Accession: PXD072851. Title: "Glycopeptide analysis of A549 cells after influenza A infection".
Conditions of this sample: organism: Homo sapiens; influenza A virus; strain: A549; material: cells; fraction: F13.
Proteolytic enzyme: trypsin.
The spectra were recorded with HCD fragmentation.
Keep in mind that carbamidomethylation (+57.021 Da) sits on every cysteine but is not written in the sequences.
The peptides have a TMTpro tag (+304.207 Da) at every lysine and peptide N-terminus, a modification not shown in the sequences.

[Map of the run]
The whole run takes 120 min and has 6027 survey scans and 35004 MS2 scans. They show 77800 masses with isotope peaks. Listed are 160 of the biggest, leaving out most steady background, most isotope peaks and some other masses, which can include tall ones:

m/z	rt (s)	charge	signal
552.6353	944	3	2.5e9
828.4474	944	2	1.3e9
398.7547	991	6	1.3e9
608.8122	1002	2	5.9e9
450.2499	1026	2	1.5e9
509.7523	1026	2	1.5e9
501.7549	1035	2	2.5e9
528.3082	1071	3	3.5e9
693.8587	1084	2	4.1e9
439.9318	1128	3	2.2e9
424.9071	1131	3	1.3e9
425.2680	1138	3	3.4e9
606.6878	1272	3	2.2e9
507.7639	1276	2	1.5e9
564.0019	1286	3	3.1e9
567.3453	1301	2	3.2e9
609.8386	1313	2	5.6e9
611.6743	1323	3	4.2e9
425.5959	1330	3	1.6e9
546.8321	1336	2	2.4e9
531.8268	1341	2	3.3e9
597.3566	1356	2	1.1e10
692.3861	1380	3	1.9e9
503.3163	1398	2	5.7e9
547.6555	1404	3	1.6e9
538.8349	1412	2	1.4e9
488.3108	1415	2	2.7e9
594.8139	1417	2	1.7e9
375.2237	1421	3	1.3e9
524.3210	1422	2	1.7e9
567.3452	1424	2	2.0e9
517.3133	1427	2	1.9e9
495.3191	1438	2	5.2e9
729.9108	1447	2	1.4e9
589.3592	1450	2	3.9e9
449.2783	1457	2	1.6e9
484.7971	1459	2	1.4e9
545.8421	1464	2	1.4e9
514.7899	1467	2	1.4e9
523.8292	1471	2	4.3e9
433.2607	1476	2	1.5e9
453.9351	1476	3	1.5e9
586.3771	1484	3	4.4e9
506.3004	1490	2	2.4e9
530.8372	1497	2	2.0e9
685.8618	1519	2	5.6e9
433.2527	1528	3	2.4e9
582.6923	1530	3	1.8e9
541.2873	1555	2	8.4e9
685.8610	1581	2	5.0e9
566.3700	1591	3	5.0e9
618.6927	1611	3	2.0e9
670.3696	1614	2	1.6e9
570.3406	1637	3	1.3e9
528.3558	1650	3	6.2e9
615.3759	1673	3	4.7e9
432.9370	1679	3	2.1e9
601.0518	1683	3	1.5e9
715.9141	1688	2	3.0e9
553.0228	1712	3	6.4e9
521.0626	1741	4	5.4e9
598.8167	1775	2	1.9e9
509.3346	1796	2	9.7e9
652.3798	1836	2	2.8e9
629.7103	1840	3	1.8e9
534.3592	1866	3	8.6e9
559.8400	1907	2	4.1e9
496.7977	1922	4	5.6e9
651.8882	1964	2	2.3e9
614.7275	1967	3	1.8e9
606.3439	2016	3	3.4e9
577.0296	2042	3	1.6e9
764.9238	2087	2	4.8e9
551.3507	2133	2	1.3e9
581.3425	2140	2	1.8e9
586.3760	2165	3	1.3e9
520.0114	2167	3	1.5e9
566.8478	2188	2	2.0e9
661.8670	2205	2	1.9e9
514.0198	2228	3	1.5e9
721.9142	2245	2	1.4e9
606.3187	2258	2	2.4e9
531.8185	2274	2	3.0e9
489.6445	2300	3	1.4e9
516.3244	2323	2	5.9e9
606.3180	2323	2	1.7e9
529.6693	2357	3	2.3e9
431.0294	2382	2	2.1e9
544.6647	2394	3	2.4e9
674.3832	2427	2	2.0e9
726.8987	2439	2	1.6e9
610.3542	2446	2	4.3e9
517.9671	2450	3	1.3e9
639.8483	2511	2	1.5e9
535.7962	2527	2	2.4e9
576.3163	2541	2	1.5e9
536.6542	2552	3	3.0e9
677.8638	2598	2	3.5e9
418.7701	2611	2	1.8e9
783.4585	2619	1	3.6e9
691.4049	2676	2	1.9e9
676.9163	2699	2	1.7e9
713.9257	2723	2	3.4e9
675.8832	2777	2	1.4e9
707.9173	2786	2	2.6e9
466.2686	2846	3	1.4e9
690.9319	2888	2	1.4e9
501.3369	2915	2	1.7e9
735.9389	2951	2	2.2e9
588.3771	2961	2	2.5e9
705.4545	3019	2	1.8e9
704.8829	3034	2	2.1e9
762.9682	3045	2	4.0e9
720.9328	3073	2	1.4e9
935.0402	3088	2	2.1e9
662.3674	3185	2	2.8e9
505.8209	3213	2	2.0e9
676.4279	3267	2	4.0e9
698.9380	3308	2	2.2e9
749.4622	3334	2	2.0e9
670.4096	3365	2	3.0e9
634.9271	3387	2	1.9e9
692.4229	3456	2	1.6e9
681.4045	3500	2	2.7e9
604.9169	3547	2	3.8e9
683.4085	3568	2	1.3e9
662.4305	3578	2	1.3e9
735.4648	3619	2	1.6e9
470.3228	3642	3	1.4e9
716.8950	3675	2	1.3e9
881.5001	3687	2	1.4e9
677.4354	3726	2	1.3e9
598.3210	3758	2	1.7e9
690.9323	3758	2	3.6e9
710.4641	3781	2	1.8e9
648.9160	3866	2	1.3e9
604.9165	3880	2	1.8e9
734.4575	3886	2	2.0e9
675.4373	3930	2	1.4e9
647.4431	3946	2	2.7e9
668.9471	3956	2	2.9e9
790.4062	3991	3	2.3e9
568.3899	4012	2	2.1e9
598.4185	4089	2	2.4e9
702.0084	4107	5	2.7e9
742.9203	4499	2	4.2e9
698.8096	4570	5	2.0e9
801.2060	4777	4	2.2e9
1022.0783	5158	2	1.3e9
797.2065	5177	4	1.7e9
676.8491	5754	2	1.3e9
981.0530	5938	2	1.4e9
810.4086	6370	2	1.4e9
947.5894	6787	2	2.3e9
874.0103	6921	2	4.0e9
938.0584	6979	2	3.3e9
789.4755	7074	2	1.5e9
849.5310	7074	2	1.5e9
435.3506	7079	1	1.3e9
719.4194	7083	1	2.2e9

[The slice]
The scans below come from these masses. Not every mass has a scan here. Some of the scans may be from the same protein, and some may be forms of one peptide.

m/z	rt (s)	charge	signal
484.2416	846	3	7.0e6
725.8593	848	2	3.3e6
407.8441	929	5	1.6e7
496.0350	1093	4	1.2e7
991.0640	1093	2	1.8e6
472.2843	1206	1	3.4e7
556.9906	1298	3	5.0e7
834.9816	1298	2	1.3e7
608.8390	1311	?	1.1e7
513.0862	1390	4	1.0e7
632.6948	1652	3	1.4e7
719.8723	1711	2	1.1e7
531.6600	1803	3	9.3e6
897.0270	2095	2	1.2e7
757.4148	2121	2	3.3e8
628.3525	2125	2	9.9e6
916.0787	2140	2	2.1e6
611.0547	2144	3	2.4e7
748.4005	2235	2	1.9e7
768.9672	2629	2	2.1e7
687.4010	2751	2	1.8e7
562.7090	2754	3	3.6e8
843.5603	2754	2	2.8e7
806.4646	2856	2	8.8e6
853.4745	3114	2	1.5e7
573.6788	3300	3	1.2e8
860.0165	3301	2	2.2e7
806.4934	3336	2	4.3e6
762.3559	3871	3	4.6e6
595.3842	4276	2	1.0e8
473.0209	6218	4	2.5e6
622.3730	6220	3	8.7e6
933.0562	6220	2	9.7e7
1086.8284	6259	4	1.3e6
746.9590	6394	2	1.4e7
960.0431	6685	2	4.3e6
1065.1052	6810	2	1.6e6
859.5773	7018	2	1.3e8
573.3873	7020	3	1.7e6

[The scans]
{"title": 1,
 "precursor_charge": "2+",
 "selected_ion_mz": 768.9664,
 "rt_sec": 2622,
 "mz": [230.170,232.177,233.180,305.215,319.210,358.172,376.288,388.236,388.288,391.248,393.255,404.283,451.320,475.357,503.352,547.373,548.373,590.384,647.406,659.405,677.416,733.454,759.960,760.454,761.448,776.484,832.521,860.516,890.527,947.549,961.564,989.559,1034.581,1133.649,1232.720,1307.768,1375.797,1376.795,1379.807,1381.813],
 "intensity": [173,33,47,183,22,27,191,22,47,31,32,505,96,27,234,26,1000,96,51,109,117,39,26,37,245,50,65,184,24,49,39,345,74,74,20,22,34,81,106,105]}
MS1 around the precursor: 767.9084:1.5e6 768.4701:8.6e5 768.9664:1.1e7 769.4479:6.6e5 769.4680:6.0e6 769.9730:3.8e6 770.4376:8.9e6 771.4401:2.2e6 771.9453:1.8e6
Fragment annotation: y2 at 548.37, b1 at 404.28, b7 at 989.56, b5 at 761.45, b2 at 503.35, a1 at 376.29, b6 at 860.52, intact tag at 305.22, y3 at 677.42, y3-18 at 659.41, y1 at 451.32, b3 at 590.38, y7 at 1034.58, y8 at 1133.65, a6 at 832.52, b4 at 647.41, y4 at 776.48, y6 at 947.55, a5 at 733.45, a7 at 961.56, parent-17^2 at 760.45, int(VSGN) at 358.17, a2 at 475.36, parent-18^2 at 759.96, y5 at 890.53
Potential peptides:
- VVSGNVEPK (0.99)
From: Nucleosome-remodeling factor subunit BPTF (BPTF, Q12830)

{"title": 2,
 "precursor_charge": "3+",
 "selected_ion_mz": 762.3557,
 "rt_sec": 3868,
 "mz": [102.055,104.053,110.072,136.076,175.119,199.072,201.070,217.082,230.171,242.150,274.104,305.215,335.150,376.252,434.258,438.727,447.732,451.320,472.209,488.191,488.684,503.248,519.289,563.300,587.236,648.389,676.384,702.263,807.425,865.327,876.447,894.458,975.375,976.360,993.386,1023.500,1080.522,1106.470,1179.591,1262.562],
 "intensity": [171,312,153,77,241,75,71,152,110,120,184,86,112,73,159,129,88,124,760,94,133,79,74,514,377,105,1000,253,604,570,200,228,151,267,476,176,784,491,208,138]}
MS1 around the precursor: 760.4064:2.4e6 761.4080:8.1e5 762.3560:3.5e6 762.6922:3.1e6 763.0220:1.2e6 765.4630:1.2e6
Fragment annotation: b3 at 676.38, b7 at 1080.52, y3 at 472.21, b4 at 807.43, y6 at 865.33, b2 at 563.30, y8 at 1106.47, y7 at 993.39, y4 at 587.24, Imm-M at 104.05, y7-17 at 976.36, y5 at 702.26, y1 at 175.12, b5 at 894.46, b8 at 1179.59, b5-18 at 876.45, int(SEG) at 274.10, b6 at 1023.50, Imm-E at 102.06, b1 at 434.26, Imm-H at 110.07, int(SE) at 217.08, y7-18 at 975.38, y10 at 1262.56, y7-17^2 at 488.68, int(IQ) at 242.15, y2 at 335.15, a3 at 648.39, y7-18^2 at 488.19, intact tag at 305.22, Imm-Y at 136.08, int(SE-18) at 199.07
Potential peptides:
- EELMSEGVIQYDDHCR (0.99)
From: Nucleosome-remodeling factor subunit BPTF (BPTF, Q12830)

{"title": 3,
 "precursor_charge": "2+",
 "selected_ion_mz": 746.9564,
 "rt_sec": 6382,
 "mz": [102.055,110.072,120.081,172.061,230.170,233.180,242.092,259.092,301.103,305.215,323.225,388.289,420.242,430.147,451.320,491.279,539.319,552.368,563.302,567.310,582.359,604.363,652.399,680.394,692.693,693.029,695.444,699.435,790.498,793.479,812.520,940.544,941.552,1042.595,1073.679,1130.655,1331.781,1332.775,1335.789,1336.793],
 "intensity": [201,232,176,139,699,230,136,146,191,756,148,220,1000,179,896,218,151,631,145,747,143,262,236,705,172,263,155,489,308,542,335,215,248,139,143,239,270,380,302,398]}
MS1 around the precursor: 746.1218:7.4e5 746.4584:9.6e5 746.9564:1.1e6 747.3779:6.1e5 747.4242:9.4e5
Fragment annotation: b1 at 420.24, y1 at 451.32, intact tag at 305.22, b2 at 567.31, b3 at 680.39, y2 at 552.37, b4 at 793.48, y3 at 699.44, y4 at 812.52, b5 isotope at 941.55, a3 at 652.40, b5 at 940.54, Imm-F at 120.08, a2 at 539.32
Potential peptides:
- DFILFTK isolated at M+1 (0.99)
From: ATPase MORC2 (MORC2, Q9Y6X9) (or a close relative)

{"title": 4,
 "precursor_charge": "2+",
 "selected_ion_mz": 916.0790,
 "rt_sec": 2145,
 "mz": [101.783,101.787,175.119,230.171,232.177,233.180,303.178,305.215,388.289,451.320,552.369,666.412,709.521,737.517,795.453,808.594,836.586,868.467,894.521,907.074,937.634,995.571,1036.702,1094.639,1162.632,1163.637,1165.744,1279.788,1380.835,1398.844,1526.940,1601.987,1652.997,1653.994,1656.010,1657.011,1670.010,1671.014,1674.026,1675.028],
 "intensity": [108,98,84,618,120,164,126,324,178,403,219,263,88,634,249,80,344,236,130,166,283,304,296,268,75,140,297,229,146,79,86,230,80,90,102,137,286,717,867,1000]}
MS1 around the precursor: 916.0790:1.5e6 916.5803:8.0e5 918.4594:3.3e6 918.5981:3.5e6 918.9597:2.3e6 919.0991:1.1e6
Fragment annotation: b1 at 737.52, y1 at 451.32, b2 at 836.59, intact tag at 305.22, y6 at 995.57, b5 at 1165.74, b4 at 1036.70, b3 at 937.63, y7 at 1094.64, y3 at 666.41, y4 at 795.45, b6 at 1279.79, y2 at 552.37, parent-18^2 at 907.07, b7 at 1380.84, y5 at 894.52, a1 at 709.52, a2 at 808.59
Potential peptides:
- KVTVENTK (0.99)
From: Zinc finger CCCH domain-containing protein 13 (ZC3H13, Q5T200)

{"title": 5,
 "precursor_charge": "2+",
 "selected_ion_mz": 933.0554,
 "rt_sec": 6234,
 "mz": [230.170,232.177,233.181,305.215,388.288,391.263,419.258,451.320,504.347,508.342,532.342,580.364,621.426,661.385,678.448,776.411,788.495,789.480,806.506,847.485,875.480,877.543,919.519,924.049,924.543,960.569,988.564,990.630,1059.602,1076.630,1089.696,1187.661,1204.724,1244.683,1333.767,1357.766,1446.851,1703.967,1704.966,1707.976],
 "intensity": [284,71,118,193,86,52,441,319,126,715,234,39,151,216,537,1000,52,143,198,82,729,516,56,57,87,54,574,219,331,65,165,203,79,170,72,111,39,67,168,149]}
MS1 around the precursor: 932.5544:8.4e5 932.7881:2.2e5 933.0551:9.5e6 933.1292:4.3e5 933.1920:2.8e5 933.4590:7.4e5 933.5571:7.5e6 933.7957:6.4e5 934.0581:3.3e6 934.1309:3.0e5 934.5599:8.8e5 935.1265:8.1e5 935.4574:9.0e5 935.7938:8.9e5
Fragment annotation: b4 at 776.41, b5 at 875.48, y2 at 508.34, b6 at 988.56, y4 at 678.45, y6 at 877.54, b1 at 419.26, b7 at 1059.60, y1 at 451.32, b2 at 532.34, y7 at 990.63, b3 at 661.39, b8 at 1187.66, y5 at 806.51, intact tag at 305.22, b9 at 1244.68, y8 at 1089.70, y3 at 621.43, y5-17 at 789.48, a2 at 504.35, b10 at 1357.77, parent-17^2 at 924.54, a5 at 847.49, y9 at 1204.72, y10 at 1333.77, parent-18^2 at 924.05, a6 at 960.57, a1 at 391.26, y11 at 1446.85
Potential peptides:
- NIEDVIAQGIGK (0.99)
From: Large ribosomal subunit protein P2 (RPLP2, P05387)

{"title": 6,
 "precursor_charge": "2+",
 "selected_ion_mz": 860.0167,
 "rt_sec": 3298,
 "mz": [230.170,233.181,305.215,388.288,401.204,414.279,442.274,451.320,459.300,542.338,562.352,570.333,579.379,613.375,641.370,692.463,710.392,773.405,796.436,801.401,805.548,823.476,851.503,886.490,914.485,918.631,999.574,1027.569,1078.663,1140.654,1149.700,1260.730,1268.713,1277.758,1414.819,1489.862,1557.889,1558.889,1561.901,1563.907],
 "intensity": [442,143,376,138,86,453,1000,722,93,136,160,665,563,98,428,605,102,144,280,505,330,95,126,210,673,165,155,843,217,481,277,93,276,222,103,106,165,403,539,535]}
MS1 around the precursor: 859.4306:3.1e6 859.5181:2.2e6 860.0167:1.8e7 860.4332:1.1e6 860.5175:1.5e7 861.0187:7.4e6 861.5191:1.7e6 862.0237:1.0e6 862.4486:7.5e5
Fragment annotation: b1 at 442.27, b6 at 1027.57, y1 at 451.32, b5 at 914.49, b2 at 570.33, y3 at 692.46, y2 at 579.38, b4 at 801.40, b7 at 1140.65, a1 at 414.28, b3 at 641.37, intact tag at 305.22, y4 at 805.55, y7 at 1149.70, b8 at 1268.71, y8 at 1277.76, y6 at 1078.66, a5 at 886.49, y5 at 918.63, y2-17 at 562.35, a6 at 999.57, a4 at 773.41, a2 at 542.34, parent-17^2 at 851.50, a3 at 613.38, y8-17 at 1260.73, b4^2 at 401.20
Potential peptides:
- HQACLLLQK (0.99)
From: Myb-binding protein 1A (MYBBP1A, Q9BQG0)

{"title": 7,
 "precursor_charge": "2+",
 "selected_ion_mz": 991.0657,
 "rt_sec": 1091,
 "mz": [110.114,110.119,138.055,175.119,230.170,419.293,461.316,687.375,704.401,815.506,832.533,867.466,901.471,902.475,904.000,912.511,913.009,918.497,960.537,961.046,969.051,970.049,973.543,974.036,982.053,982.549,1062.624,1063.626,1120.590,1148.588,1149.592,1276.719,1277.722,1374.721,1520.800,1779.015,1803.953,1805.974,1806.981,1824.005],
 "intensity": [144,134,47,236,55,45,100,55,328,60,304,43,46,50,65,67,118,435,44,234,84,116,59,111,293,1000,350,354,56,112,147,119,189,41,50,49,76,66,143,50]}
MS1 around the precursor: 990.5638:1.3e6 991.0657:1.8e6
Fragment annotation: parent-17^2 isotope at 982.55, b5 at 918.50, y6 isotope at 1063.63, y6 at 1062.62, b3 at 704.40, y4 at 832.53, parent-17^2 at 982.05, y1 at 175.12, y8 isotope at 1277.72, b7 isotope at 1149.59, y8 at 1276.72, b7 at 1148.59, b1 at 461.32, y4-17 at 815.51, a7 at 1120.59, b3-17 at 687.38, b5-17 isotope at 902.48, b5-17 at 901.47, y9-17 at 1374.72
Potential peptides:
- RQDVDTEPQKR isolated at M+1 (0.99)
From: Zinc finger CCCH domain-containing protein 13 (ZC3H13, Q5T200)

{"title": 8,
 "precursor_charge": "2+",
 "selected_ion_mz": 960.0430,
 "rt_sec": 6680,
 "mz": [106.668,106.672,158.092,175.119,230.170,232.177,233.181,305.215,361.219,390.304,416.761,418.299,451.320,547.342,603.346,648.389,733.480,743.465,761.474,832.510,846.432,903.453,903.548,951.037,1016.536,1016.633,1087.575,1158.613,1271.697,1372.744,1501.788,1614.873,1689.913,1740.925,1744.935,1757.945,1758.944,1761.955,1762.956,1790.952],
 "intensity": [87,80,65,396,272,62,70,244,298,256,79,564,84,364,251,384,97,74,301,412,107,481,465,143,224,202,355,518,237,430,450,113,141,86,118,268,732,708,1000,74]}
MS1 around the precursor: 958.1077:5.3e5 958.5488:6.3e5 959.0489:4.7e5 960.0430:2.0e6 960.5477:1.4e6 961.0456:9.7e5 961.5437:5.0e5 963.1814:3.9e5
Fragment annotation: b1 at 418.30, y12 at 1158.61, y9 at 903.45, b6 at 903.55, y15 at 1501.79, y14 at 1372.74, b5 at 832.51, y1 at 175.12, b3 at 648.39, b2 at 547.34, y11 at 1087.58, b4 at 761.47, y3 at 361.22, a1 at 390.30, y5 at 603.35, intact tag at 305.22, y13 at 1271.70, y10 at 1016.54, b7 at 1016.63, parent-18^2 at 951.04, y8 at 846.43, a4 at 733.48, b4-18 at 743.47, y1-17 at 158.09
Potential peptides:
- LETLAAIGGGELESVR (0.99)
From: Isoform 13 of Myomegalin (PDE4DIP, Q5VU43-13)

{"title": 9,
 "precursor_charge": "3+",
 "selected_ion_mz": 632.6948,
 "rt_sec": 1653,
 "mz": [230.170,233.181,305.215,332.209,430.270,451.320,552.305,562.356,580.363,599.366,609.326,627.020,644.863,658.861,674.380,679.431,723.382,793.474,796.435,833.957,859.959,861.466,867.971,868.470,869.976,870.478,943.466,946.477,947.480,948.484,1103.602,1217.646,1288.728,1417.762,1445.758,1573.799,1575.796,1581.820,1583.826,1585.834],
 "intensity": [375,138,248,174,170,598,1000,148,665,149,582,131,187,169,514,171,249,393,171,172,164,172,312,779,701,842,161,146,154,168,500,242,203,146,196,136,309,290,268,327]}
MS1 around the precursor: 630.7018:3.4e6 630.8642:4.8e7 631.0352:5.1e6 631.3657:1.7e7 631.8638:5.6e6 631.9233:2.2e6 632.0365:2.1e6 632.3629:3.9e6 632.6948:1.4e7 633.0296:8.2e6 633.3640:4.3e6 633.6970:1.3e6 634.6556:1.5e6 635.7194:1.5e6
Fragment annotation: b7^2 at 552.31, y2 at 580.36, y1 at 451.32, b8^2 at 609.33, b3-17 at 674.38, b7 at 1103.60, y4 at 793.47, b10^2 at 723.38, intact tag at 305.22, b8 at 1217.65, b10 at 1445.76, y3 at 679.43, b9^2 at 658.86, y2-18 at 562.36, a10 at 1417.76, parent-17^3 at 627.02
Potential peptides:
- TREPVTDNVEK (0.99)
From: ATPase MORC2 (MORC2, Q9Y6X9)

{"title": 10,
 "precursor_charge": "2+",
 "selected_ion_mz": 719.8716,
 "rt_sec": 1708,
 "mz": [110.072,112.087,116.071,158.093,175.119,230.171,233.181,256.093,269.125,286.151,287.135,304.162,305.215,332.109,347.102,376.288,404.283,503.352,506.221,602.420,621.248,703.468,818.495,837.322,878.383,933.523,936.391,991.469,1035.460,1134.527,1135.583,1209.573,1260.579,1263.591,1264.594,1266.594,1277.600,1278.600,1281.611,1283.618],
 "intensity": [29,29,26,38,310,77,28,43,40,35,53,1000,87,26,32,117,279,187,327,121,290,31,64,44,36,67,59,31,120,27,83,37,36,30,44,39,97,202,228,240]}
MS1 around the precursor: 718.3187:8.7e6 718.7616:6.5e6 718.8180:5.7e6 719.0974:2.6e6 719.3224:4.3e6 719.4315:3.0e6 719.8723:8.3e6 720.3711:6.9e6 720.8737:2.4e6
Fragment annotation: y2 at 304.16, y4 at 506.22, y1 at 175.12, y5 at 621.25, b1 at 404.28, b2 at 503.35, b3 at 602.42, y9 at 1035.46, a1 at 376.29, intact tag at 305.22, b8 at 1135.58, b6 at 933.52, b5 at 818.50, y8 at 936.39, y2-17 at 287.14, y7 at 837.32, y1-17 at 158.09, y2-18 at 286.15, b4 at 703.47, Imm-R-17 at 112.09, int(TDD) at 332.11
Potential peptides:
- VVVTDDSDER (0.99)
From: Myb-binding protein 1A (MYBBP1A, Q9BQG0)

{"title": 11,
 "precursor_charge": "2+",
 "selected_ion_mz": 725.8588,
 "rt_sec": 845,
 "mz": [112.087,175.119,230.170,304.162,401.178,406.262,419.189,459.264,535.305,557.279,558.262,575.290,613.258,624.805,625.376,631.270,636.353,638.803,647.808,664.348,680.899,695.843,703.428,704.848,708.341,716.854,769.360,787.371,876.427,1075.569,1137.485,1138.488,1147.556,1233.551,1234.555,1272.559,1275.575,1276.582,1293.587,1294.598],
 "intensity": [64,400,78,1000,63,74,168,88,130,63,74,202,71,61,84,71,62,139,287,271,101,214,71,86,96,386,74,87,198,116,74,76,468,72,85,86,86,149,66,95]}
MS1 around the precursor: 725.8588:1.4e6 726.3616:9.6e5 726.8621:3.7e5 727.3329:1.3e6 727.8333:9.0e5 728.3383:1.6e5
Fragment annotation: y2 at 304.16, b7 at 1147.56, y1 at 175.12, parent-18^2 at 716.85, b3 at 664.35, y4 at 575.29, b5 at 876.43, y3 at 419.19, b8^2 at 638.80, b2 at 535.31, y6 at 787.37, y6-18 at 769.36, y4-17 at 558.26, b1 at 406.26, int(PDRDE) at 613.26, Imm-R-17 at 112.09, y4-18 at 557.28, y3-18 at 401.18, a3 at 636.35
Potential peptides:
- TEEPDRDER (0.99)
From: Luc7-like protein 3 (LUC7L3, O95232)

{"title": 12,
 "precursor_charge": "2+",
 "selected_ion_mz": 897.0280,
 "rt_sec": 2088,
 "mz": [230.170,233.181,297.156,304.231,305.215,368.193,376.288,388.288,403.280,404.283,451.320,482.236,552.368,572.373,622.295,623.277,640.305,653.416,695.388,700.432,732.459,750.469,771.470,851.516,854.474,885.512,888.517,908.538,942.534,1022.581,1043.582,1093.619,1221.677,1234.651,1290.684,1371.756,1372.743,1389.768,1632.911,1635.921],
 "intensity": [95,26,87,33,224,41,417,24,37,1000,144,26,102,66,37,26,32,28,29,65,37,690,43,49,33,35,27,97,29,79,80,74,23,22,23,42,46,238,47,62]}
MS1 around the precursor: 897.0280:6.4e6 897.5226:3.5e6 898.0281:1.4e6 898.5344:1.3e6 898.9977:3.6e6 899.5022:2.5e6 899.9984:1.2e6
Fragment annotation: b1 at 404.28, y4 at 750.47, a1 at 376.29, y11 at 1389.77, intact tag at 305.22, y1 at 451.32, y2 at 552.37, y6 at 908.54, int(PAQ) at 297.16, b8 at 1043.58, y7 at 1022.58, y8 at 1093.62, b3 at 572.37, b4 at 700.43, y5 at 851.52, y11-17 at 1372.74, b5 at 771.47, y11-18 at 1371.76, int(PAQA) at 368.19, y4-18 at 732.46, b6 at 885.51, b7 at 942.53, y11^2 at 695.39, y3 at 653.42, parent-17^2 at 888.52, int(PAQAN) at 482.24, y9 at 1221.68
Potential peptides:
- VPAQANGTPTTK (0.99)
From: Myb-binding protein 1A (MYBBP1A, Q9BQG0)

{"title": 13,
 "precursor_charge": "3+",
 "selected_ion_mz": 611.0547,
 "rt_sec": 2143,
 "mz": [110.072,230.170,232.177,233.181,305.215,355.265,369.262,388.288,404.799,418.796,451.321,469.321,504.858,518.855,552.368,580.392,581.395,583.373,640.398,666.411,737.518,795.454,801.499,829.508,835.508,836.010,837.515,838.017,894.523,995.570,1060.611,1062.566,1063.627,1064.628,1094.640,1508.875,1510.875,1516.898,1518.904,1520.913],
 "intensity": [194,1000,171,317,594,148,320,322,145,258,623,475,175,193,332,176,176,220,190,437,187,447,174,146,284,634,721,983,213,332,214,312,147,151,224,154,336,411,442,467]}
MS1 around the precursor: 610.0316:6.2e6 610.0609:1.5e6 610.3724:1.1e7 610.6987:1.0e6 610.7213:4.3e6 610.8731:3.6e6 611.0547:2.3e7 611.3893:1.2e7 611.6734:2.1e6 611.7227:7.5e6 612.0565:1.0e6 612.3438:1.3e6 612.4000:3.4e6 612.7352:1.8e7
Same neutral mass as scan 4, in a different charge state and at about the same time. Recurring here: that scan's b1, y1, y2, y3, y4, y5, y6 and y7.
Fragment annotation: y1 at 451.32, intact tag at 305.22, b3^2 at 469.32, y4 at 795.45, y3 at 666.41, y2 at 552.37, y6 at 995.57, b1^2 at 369.26, b2^2 at 418.80, y7 at 1094.64, b5^2 at 583.37, y5 at 894.52, b4^2 at 518.86, b6^2 at 640.40, b1 at 737.52
Potential peptides:
- KVTVENTK (0.99)
From: Zinc finger CCCH domain-containing protein 13 (ZC3H13, Q5T200)

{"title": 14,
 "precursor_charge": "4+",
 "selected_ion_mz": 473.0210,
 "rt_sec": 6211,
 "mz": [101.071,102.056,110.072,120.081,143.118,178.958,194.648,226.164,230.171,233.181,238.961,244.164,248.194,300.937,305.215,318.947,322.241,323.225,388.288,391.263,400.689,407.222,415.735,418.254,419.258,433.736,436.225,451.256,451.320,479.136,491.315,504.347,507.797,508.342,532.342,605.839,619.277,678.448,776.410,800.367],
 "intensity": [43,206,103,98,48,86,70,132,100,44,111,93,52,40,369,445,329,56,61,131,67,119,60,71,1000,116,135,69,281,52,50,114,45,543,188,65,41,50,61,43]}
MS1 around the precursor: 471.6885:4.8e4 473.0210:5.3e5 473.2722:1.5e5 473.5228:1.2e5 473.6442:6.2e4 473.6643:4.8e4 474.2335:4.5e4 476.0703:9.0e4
Fragment annotation: none made
Potential peptides: no reliable match

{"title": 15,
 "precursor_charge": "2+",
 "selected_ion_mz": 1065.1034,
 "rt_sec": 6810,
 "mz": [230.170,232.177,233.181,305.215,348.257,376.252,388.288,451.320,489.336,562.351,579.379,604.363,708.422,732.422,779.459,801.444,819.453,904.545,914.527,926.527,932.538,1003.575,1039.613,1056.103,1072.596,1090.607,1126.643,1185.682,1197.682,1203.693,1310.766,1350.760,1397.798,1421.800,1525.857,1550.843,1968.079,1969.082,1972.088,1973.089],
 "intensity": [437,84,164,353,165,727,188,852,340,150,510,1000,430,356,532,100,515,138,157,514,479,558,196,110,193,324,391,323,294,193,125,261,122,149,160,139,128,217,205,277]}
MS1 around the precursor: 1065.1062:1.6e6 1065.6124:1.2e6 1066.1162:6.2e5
Fragment annotation: b3 at 604.36, y1 at 451.32, b1 at 376.25, b7 at 1003.58, y4 at 779.46, b5 at 819.45, y5 at 926.53, y2 at 579.38, b6 at 932.54, y3 at 708.42, y7 at 1126.64, b4 at 732.42, intact tag at 305.22, b2 at 489.34, b8 at 1090.61, b9-18 at 1185.68, y8 at 1197.68, b10 at 1350.76, y6 at 1039.61, b9 at 1203.69, b8-18 at 1072.60, a1 at 348.26, y11 at 1525.86, b6-18 at 914.53, y2-17 at 562.35, b11 at 1421.80, b12 at 1550.84, a6 at 904.55, y9 at 1310.77, y10 at 1397.80, parent-18^2 at 1056.10, b5-18 at 801.44
Potential peptides:
- ALDQSLASLFAEQK (0.90)
From: Myb-binding protein 1A (MYBBP1A, Q9BQG0)

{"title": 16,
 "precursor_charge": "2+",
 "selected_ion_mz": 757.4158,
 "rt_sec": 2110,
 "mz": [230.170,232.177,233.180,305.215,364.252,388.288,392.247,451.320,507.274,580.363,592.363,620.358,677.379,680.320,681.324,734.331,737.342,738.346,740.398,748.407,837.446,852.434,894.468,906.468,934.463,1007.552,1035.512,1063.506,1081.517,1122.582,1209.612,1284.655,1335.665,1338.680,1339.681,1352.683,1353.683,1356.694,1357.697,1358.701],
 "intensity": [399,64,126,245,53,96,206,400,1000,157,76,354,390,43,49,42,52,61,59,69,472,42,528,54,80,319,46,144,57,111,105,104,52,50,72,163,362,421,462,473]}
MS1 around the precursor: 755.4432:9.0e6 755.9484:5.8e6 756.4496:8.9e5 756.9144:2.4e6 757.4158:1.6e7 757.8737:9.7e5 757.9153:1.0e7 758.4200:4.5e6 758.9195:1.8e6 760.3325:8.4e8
Fragment annotation: b2 at 507.27, y5 at 894.47, y4 at 837.45, y1 at 451.32, b4 at 677.38, b3 at 620.36, y6 at 1007.55, intact tag at 305.22, b1 at 392.25, y2 at 580.36, b7 at 1063.51, y7 at 1122.58, b6 at 934.46, a3 at 592.36, parent-18^2 at 748.41, y3 at 740.40, a6 at 906.47, a1 at 364.25, a7 at 1035.51
Potential peptides:
- SDLGPCEK (0.99)
From: Luc7-like protein 3 (LUC7L3, O95232)

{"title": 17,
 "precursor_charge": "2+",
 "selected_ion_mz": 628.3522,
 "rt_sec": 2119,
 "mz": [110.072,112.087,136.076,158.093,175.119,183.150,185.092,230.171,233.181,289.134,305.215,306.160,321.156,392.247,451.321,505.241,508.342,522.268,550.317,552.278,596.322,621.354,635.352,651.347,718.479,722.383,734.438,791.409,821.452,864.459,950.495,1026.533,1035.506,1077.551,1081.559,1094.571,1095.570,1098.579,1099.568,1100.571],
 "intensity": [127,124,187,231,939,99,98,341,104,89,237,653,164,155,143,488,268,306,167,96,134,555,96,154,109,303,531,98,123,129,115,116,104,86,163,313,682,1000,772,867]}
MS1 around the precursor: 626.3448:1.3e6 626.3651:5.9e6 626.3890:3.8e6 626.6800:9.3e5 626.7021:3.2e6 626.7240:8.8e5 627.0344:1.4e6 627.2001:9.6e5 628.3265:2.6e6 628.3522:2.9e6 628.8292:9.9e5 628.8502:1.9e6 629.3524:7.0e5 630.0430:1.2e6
Fragment annotation: y1 at 175.12, b4 at 621.35, b5 at 734.44, y4-17 at 505.24, y4 at 522.27, intact tag at 305.22, y1-17 at 158.09, Imm-Y at 136.08, b3 at 550.32, y2-17 at 321.16, b1 at 392.25, y8 at 864.46, Imm-R-17 at 112.09, y5 at 635.35
Potential peptides:
- SGTALPSYR (0.99)
From: Nucleosome-remodeling factor subunit BPTF (BPTF, Q12830)

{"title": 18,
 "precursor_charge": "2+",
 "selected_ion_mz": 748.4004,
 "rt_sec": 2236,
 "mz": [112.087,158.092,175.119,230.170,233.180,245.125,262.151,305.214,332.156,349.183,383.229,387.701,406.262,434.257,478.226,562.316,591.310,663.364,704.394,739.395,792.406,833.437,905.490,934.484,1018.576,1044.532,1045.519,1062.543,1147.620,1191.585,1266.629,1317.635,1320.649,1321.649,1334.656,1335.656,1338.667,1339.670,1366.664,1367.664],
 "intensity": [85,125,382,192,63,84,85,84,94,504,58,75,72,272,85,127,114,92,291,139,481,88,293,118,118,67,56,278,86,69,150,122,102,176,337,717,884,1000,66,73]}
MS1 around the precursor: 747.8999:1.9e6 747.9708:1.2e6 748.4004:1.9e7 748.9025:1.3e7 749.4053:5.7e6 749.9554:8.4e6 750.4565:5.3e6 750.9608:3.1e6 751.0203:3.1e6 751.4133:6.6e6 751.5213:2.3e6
Fragment annotation: y3 at 349.18, b4 at 792.41, y1 at 175.12, b5 at 905.49, y6 at 704.39, y9 at 1062.54, b1 at 434.26, parent-18^2 at 739.40, b2 at 562.32, y1-17 at 158.09, b6 at 1018.58, y8 at 934.48, y5 at 591.31, y3-17 at 332.16, b3 at 663.36, y7 at 833.44, b7 at 1147.62, Imm-R-17 at 112.09, y4 at 478.23, y2 at 262.15, intact tag at 305.21, y2-17 at 245.13, a1 at 406.26, y9-18 at 1044.53, y9-17 at 1045.52
Potential peptides:
- EQTEILESSR (0.99)
From: Zinc finger CCCH domain-containing protein 13 (ZC3H13, Q5T200)

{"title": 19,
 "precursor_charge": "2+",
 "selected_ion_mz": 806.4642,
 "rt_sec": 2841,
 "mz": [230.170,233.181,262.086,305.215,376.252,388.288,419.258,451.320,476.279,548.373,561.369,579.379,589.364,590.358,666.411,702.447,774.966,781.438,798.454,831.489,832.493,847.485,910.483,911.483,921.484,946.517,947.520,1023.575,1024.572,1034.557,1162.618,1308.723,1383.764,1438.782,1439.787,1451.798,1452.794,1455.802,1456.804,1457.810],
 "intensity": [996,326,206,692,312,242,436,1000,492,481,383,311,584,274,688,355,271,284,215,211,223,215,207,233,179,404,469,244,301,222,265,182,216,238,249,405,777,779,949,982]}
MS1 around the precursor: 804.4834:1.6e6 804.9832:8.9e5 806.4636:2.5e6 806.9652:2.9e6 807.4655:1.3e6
Fragment annotation: y1 at 451.32, intact tag at 305.22, y3 at 666.41, b3 at 589.36, b2 at 476.28, b6 isotope at 947.52, b1 at 419.26, b6 at 946.52, a3 at 561.37, b4 at 702.45, y2 at 579.38, y4 at 781.44, y5 isotope at 911.48, b5 isotope at 832.49, b5 at 831.49, y5 at 910.48
Potential peptides:
- NGILEDSQK (0.99)
From: Zinc finger CCCH domain-containing protein 13 (ZC3H13, Q5T200)

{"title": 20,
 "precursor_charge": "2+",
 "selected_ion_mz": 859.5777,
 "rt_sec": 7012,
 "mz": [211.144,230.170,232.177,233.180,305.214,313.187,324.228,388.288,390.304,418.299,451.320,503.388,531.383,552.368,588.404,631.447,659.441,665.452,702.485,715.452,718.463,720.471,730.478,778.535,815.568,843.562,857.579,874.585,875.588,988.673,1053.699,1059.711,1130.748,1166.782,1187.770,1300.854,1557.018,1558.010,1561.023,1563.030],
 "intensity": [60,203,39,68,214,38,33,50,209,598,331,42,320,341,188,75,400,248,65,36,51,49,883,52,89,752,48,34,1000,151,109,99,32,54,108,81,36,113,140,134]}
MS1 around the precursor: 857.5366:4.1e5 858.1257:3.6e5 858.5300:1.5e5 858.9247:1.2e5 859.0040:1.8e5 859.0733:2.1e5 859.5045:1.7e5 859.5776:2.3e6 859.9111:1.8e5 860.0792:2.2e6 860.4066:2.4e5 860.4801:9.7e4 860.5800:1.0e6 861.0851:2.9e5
Fragment annotation: y5 at 875.59, b5 at 730.48, b6 at 843.56, b1 at 418.30, b4 at 659.44, y2 at 552.37, y1 at 451.32, b2 at 531.38, y3 at 665.45, intact tag at 305.21, a1 at 390.30, b3 at 588.40, y6 at 988.67, b8 at 1053.70, y9 at 1187.77, y7 at 1059.71, a6 at 815.57, y10 at 1300.85, a4 at 631.45, a5 at 702.49, int(LP) at 211.14, b9 at 1166.78, y4 at 778.54, y5-18 at 857.58, a2 at 503.39, int(LGAA) at 313.19, int(LPL) at 324.23, y8 at 1130.75
Potential peptides:
- LLGAALPLLTK (0.99)
From: Myb-binding protein 1A (MYBBP1A, Q9BQG0)

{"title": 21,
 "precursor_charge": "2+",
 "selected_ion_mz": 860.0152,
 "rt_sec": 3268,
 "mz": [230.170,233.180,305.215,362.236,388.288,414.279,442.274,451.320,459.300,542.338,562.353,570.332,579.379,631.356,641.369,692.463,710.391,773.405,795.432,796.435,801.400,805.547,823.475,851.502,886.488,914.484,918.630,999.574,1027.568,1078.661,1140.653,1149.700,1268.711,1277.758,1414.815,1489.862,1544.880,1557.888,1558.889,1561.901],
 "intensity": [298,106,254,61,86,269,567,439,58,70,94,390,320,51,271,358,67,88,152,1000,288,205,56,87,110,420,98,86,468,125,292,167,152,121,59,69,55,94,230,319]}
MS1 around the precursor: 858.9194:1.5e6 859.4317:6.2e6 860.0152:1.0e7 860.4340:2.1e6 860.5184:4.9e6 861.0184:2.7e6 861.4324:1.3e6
The same precursor as scan 6. Shared peaks include that scan's y1, y2, y3, y4, y5, y6, y7 and y8.
Fragment annotation: b1 at 442.27, b6 at 1027.57, y1 at 451.32, b5 at 914.48, b2 at 570.33, y3 at 692.46, y2 at 579.38, b7 at 1140.65, b4 at 801.40, b3 at 641.37, a1 at 414.28, intact tag at 305.22, y4 at 805.55, y7 at 1149.70, b8 at 1268.71, y6 at 1078.66, y8 at 1277.76, a5 at 886.49, y5 at 918.63, y2-17 at 562.35, a4 at 773.41, parent-17^2 at 851.50, a6 at 999.57, a2 at 542.34
Potential peptides:
- HQACLLLQK (0.99)
From: Myb-binding protein 1A (MYBBP1A, Q9BQG0)

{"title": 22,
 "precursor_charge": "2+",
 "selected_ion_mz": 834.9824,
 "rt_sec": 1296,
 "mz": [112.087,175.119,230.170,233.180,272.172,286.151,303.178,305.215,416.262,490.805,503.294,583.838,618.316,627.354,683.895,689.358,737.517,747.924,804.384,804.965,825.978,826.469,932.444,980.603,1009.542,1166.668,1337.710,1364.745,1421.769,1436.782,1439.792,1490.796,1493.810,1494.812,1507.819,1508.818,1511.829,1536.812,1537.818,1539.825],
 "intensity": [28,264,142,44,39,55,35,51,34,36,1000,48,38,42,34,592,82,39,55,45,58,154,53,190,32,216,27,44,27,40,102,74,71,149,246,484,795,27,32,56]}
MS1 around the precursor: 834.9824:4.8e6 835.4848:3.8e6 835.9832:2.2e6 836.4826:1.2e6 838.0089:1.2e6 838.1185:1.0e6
Fragment annotation: y4 at 503.29, y6 at 689.36, y1 at 175.12, b5 at 1166.67, b3 at 980.60, parent-17^2 at 826.47, b1 at 737.52, parent-18^2 at 825.98, y2-17 at 286.15, y7 at 804.38, y8 at 932.44, intact tag at 305.22, b5^2 at 583.84, b6^2 at 627.35, b8^2 at 747.92, y5 at 618.32, y2 at 303.18, y3 at 416.26, b7^2 at 683.90, Imm-R-17 at 112.09
Potential peptides:
- KQDADSLQR (0.99)
From: Farnesyl pyrophosphate synthase (FDPS, P14324)

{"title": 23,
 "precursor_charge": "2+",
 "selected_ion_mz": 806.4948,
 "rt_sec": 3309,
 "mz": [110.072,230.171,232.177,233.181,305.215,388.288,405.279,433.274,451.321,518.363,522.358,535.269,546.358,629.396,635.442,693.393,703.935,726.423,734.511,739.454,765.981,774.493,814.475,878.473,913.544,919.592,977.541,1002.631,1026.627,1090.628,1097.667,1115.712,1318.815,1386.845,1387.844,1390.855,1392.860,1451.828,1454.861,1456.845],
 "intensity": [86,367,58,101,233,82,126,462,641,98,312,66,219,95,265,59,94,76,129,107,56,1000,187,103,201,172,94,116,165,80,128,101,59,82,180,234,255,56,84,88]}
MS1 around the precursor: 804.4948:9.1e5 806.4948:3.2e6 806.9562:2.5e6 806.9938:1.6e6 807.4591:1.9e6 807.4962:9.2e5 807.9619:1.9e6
Fragment annotation: parent-64^2 at 774.49, y1 at 451.32, b1 at 433.27, y2 at 522.36, y3 at 635.44, intact tag at 305.22, b2 at 546.36, b6-64 at 913.54, b5-64 at 814.48, y6 at 919.59, b7-64 at 1026.63, y4 at 734.51, b8-64 at 1097.67, a1 at 405.28, y7-64 at 1002.63, b5 at 878.47, y8-64 at 1115.71, a2 at 518.36, b3-64 at 629.40, b6 at 977.54, b7 at 1090.63, b3 at 693.39
Potential peptides:
- QLM(ox)GQVLAK (0.99)
From: Myb-binding protein 1A (MYBBP1A, Q9BQG0)

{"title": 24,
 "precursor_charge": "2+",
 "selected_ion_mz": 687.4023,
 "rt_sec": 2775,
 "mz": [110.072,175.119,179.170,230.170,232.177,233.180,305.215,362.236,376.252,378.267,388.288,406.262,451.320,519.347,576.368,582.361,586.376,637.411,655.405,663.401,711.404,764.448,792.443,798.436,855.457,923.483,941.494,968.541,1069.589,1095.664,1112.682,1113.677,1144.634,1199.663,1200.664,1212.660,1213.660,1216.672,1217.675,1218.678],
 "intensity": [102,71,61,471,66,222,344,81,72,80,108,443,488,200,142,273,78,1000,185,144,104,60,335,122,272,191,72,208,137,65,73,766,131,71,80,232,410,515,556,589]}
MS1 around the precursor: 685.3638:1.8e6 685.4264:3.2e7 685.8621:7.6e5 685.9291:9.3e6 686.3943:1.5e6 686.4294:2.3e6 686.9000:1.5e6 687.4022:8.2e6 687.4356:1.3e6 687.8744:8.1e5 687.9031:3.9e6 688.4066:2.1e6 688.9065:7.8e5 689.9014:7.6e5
Fragment annotation: y1 at 451.32, intact tag at 305.22, b5 at 792.44, y2 at 582.36, b6 at 923.48, b4 at 663.40, b3 at 576.37, y4 at 798.44, y3 at 711.40, a5 at 764.45
Potential peptides:
- LSASEMK (0.95)
From: Calcium and integrin-binding protein 1 (CIB1, Q99828)

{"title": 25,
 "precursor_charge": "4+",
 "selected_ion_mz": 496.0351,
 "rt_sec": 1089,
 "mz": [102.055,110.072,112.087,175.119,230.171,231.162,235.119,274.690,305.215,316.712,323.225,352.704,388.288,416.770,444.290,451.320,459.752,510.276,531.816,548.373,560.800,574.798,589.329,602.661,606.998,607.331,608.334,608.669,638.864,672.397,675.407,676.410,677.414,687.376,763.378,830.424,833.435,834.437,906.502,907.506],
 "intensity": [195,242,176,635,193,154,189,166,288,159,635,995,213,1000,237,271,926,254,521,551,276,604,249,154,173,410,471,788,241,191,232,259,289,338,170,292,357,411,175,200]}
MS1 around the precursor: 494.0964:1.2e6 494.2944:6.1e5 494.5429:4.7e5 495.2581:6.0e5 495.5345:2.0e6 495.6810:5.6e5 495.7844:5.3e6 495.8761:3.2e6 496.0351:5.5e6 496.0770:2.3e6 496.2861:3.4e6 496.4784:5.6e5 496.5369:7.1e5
Fragment annotation: y4^2 at 416.77, b3^2 at 352.70, b5^2 at 459.75, y1 at 175.12, b7^2 at 574.80, y6^2 at 531.82, b3-17 at 687.38, a3 isotope at 677.41, intact tag at 305.22, a3 at 676.41, b6^2 at 510.28, y7^2 at 589.33, y8^2 at 638.86, Imm-E at 102.06, Imm-R-17 at 112.09, b1^2 at 231.16
Potential peptides:
- RQDVDTEPQKR isolated at M+1 (0.99)
From: Zinc finger CCCH domain-containing protein 13 (ZC3H13, Q5T200)

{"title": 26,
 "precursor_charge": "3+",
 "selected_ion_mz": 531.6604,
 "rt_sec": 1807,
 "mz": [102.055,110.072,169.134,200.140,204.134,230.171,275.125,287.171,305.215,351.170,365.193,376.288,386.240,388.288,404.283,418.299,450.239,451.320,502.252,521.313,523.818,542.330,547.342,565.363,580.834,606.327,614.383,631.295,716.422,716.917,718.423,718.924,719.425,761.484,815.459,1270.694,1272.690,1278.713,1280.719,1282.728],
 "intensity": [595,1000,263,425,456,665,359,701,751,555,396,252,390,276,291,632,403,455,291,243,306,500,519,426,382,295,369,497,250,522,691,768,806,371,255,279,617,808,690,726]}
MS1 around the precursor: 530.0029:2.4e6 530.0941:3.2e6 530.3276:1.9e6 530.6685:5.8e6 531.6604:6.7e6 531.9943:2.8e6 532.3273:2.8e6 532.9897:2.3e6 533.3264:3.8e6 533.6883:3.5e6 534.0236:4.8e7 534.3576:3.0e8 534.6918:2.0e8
Fragment annotation: intact tag at 305.22, b1 at 418.30, Imm-E at 102.06, b2 at 547.34, y1 at 451.32, y2 at 565.36, y4 at 761.48, y6^2 at 523.82, b4-17 at 815.46
Potential peptides:
- LEERPVNK (0.99)
From: Nucleosome-remodeling factor subunit BPTF (BPTF, Q12830)

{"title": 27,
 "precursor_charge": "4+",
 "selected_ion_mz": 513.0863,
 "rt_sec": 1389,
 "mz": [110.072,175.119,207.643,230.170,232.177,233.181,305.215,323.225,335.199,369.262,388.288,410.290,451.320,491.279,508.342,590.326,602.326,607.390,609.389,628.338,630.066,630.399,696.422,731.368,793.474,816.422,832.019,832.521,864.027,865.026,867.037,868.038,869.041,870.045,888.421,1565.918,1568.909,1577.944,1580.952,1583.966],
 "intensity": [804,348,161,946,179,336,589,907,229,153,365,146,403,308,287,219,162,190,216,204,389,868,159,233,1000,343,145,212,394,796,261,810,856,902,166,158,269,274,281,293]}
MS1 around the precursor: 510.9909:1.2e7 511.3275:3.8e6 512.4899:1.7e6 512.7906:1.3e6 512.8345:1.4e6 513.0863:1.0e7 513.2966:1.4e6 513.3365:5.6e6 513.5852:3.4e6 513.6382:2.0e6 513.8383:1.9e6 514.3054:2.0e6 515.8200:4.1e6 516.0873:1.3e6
Fragment annotation: y5 at 793.47, intact tag at 305.22, y1 at 451.32, y2 at 508.34, y3 at 609.39, y4 at 696.42, b1^2 at 369.26
Potential peptides:
- KSKPSTGK (0.90)
From: Cohesin subunit SA-2 (STAG2, Q8N3U4)

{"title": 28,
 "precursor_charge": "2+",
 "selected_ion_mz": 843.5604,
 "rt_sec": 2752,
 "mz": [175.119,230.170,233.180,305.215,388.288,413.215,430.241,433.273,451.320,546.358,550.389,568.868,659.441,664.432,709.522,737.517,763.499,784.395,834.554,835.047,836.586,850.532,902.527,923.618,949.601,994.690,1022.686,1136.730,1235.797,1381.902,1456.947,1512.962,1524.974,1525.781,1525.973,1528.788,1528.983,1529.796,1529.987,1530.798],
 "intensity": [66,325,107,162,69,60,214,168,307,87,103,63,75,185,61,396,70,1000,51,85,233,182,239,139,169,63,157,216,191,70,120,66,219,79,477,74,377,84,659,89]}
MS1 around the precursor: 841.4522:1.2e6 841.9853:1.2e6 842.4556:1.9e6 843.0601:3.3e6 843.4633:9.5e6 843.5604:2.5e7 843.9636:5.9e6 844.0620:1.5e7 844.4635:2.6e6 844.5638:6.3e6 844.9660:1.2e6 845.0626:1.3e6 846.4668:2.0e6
Fragment annotation: b1 at 737.52, y1 at 451.32, b2 at 836.59, b5 at 1136.73, b6 at 1235.80, y3 at 664.43, y5 at 850.53, y6 at 949.60, intact tag at 305.22, b4 at 1022.69, b3 at 923.62, y2 at 550.39, parent-17^2 at 835.05, y4 at 763.50, b5^2 at 568.87, a4 at 994.69, a1 at 709.52, parent-18^2 at 834.55
Potential peptides:
- KVSVNVK (0.99)
From: Caveolae-associated protein 1 (CAVIN1, Q6NZI2)
Likely co-fragmented peptide: QLLQDPQEPSAR (2+), giving y1 at 175.12, y4 at 430.24, b2 at 546.36, b3 at 659.44, y7 at 784.40, b5 at 902.53

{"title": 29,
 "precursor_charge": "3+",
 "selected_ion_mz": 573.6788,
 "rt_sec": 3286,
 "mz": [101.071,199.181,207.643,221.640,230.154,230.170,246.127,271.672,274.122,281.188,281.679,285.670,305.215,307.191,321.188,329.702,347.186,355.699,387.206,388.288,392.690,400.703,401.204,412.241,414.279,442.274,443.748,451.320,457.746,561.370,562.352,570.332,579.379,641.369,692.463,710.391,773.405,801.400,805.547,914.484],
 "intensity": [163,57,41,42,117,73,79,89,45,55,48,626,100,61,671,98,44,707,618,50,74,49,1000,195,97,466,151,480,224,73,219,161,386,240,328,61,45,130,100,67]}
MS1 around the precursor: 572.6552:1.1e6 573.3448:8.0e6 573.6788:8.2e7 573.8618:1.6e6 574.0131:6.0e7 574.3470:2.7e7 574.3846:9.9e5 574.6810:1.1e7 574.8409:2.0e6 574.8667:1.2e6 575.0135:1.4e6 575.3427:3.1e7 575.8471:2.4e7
The same neutral mass as scan 21, at another charge and at about the same time. Shared peaks include scan 21's b2, b3, b4, b5, y1, y2, y3 and y4.
Fragment annotation: b4^2 at 401.20, b3^2 at 321.19, b2^2 at 285.67, int(CLL) at 387.21, y1 at 451.32, b1 at 442.27, y2 at 579.38, y3 at 692.46, b3 at 641.37, b5^2 at 457.75, y2-17 at 562.35, Imm-Q at 101.07, b2 at 570.33, b4 at 801.40, intact tag at 305.22, y4 at 805.55, a1 at 414.28, int(CL-28) at 246.13, b4-17^2 at 392.69, y2-18 at 561.37, b5 at 914.48, y2-17^2 at 281.68, int(CL) at 274.12, a4 at 773.41, b1^2 at 221.64
Potential peptides:
- HQACLLLQK (0.99)
From: Myb-binding protein 1A (MYBBP1A, Q9BQG0)

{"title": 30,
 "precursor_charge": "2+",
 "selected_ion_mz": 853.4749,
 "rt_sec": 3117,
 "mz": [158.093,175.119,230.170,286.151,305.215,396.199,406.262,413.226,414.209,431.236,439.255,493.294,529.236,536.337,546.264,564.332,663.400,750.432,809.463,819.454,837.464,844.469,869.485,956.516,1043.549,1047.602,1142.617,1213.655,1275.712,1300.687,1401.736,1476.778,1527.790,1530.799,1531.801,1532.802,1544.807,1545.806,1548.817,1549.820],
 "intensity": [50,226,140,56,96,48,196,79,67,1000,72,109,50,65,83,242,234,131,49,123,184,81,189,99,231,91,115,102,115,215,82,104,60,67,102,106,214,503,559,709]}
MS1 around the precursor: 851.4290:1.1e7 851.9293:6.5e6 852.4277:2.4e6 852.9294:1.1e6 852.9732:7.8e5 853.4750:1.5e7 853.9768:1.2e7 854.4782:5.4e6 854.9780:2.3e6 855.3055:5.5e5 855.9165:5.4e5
Fragment annotation: y3 at 431.24, b3 at 564.33, b4 at 663.40, y9 at 1043.55, y1 at 175.12, y12 at 1300.69, b1 at 406.26, y7 at 869.49, b6 at 837.46, b5 at 750.43, b6-18 at 819.45, b10 at 1275.71, y10 at 1142.62, b2 at 493.29, y11 at 1213.66, y8 at 956.52, intact tag at 305.22, b8 at 1047.60, y4 at 546.26, parent-18^2 at 844.47, y3-18 at 413.23, int(PLLD) at 439.26, y3-17 at 414.21, a3 at 536.34, y2-17 at 286.15, y1-17 at 158.09, y4-17 at 529.24
Potential peptides:
- TSAVSSPLLDQQR (0.99)
From: Zinc finger CCCH domain-containing protein 13 (ZC3H13, Q5T200)

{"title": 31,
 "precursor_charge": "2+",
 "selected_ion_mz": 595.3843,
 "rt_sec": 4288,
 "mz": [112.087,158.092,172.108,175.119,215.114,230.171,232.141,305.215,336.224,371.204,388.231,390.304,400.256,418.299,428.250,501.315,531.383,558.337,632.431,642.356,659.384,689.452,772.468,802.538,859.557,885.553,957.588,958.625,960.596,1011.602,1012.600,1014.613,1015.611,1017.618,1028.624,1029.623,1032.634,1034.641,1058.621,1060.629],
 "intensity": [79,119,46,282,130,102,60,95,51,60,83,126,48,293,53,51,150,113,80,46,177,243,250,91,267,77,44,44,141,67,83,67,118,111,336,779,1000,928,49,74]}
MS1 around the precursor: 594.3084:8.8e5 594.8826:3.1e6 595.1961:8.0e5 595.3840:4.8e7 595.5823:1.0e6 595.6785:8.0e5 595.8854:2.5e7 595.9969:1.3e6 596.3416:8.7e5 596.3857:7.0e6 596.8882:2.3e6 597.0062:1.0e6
Fragment annotation: b1 at 418.30, y1 at 175.12, b6 at 859.56, y8 at 772.47, b4 at 689.45, y7 at 659.38, b2 at 531.38, y2-17 at 215.11, a1 at 390.30, y1-17 at 158.09, y6 at 558.34, intact tag at 305.22, b5 at 802.54, y4 at 388.23, b3 at 632.43, Imm-R-17 at 112.09, y2 at 232.14, y4-17 at 371.20, y5 at 501.32, y7-17 at 642.36, b7 at 958.63
Potential peptides:
- LITGLGVGR (0.99)
From: Myb-binding protein 1A (MYBBP1A, Q9BQG0)

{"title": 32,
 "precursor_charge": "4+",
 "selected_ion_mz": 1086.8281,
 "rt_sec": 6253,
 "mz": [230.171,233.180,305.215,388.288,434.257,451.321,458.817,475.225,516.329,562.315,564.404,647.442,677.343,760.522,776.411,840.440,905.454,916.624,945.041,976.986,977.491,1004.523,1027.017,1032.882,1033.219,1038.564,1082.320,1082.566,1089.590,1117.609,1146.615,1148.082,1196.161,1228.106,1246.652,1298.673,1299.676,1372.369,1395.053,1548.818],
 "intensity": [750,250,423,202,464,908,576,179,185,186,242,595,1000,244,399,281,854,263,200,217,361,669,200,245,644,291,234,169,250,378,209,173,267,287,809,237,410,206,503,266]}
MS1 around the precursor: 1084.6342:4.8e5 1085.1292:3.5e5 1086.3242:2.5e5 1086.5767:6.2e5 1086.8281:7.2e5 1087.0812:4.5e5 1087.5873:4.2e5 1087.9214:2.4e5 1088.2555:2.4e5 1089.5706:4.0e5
Fragment annotation: b3 at 677.34, y1 at 451.32, b5 at 905.45, b8 at 1246.65, b6 at 1004.52, y22^3 isotope at 1033.22, y3 at 647.44, y5^2 at 458.82, b1 at 434.26, intact tag at 305.22, b4 at 776.41, b7 at 1117.61, y15^2 isotope at 977.49, y12^2 at 840.44, y22^2 at 1548.82, y5 at 916.62, b13^2 at 1089.59, y22^3 at 1032.88, y4 at 760.52, y15^2 at 976.99, y25^3 at 1146.62, b11^2 at 945.04, b2 at 562.32, y6^2 at 516.33
Potential peptides:
- EQDVEVLEPLKCELVSGESTGNCEDRLPVK isolated at M+2 (0.99)
From: Nucleosome-remodeling factor subunit BPTF (BPTF, Q12830)

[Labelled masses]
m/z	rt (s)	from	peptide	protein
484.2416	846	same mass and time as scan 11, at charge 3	TEEPDRDER	LUC7L3
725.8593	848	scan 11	TEEPDRDER	LUC7L3
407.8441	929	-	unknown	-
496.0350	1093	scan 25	RQDVDTEPQKR isolated at M+1	ZC3H13
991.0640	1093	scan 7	RQDVDTEPQKR isolated at M+1	ZC3H13
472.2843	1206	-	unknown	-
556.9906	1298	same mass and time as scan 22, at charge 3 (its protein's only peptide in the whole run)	KQDADSLQR	FDPS (rests on one peptide)
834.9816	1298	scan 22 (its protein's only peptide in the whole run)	KQDADSLQR	FDPS (rests on one peptide)
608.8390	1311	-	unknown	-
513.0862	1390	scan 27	KSKPSTGK	STAG2
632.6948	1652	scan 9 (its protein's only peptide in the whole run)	TREPVTDNVEK	MORC2 (rests on one peptide)
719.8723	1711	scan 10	VVVTDDSDER	MYBBP1A
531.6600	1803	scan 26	LEERPVNK	BPTF
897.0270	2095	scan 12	VPAQANGTPTTK	MYBBP1A
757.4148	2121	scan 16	SDLGPCEK	LUC7L3
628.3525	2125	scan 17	SGTALPSYR	BPTF
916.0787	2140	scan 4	KVTVENTK	ZC3H13
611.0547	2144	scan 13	KVTVENTK	ZC3H13
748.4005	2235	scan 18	EQTEILESSR	ZC3H13
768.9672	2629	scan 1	VVSGNVEPK	BPTF
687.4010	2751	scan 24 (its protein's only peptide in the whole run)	LSASEMK	CIB1 (rests on one peptide)
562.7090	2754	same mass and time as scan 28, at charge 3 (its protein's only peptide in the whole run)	KVSVNVK	CAVIN1 (rests on one peptide)
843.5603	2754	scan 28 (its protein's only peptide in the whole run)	KVSVNVK	CAVIN1 (rests on one peptide)
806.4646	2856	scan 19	NGILEDSQK	ZC3H13
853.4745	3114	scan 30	TSAVSSPLLDQQR	ZC3H13
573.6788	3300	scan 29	HQACLLLQK	MYBBP1A
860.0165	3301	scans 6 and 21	HQACLLLQK	MYBBP1A
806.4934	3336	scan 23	QLM(ox)GQVLAK	MYBBP1A
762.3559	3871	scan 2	EELMSEGVIQYDDHCR	BPTF
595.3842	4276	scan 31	LITGLGVGR	MYBBP1A
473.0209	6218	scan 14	unknown	-
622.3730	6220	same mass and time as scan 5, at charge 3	NIEDVIAQGIGK	RPLP2
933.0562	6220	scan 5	NIEDVIAQGIGK	RPLP2
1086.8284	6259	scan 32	EQDVEVLEPLKCELVSGESTGNCEDRLPVK isolated at M+2	BPTF
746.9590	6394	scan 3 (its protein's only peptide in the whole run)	DFILFTK isolated at M+1	MORC2 (or a close relative) (rests on one peptide)
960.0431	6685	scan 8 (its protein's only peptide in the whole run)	LETLAAIGGGELESVR	PDE4DIP (rests on one peptide)
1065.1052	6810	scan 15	ALDQSLASLFAEQK	MYBBP1A
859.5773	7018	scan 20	LLGAALPLLTK	MYBBP1A
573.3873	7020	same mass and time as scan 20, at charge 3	LLGAALPLLTK	MYBBP1A

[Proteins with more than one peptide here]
- Scans 1, 2, 17, 26 and 32: 5 peptides of Nucleosome-remodeling factor subunit BPTF (BPTF, Q12830). These scans cover residues 379-394, 1449-1478, 1493-1500, 1557-1565 and 1827-1835 of its 3046 residues.
- Scans 3 and 9: 2 peptides of ATPase MORC2 (MORC2, Q9Y6X9). These scans cover residues 114-120 and 154-164 of its 1032 residues. 1 of the peptides could also come from a close relative.
- Scans 4, 7, 13, 18, 19, 25 and 30: 5 peptides of Zinc finger CCCH domain-containing protein 13 (ZC3H13, Q5T200). These scans cover residues 7-14, 93-103, 237-249, 922-931 and 1050-1058 of its 1668 residues.
- Scans 6, 10, 12, 15, 20, 21, 23, 29 and 31: 7 peptides of Myb-binding protein 1A (MYBBP1A, Q9BQG0). These scans cover residues 77-85, 308-318, 705-714, 788-801, 1028-1036, 1054-1062 and 1220-1231 of its 1328 residues.
- Scans 11 and 16: 2 peptides of Luc7-like protein 3 (LUC7L3, O95232). These scans cover residues 53-60 and 238-246 of its 432 residues.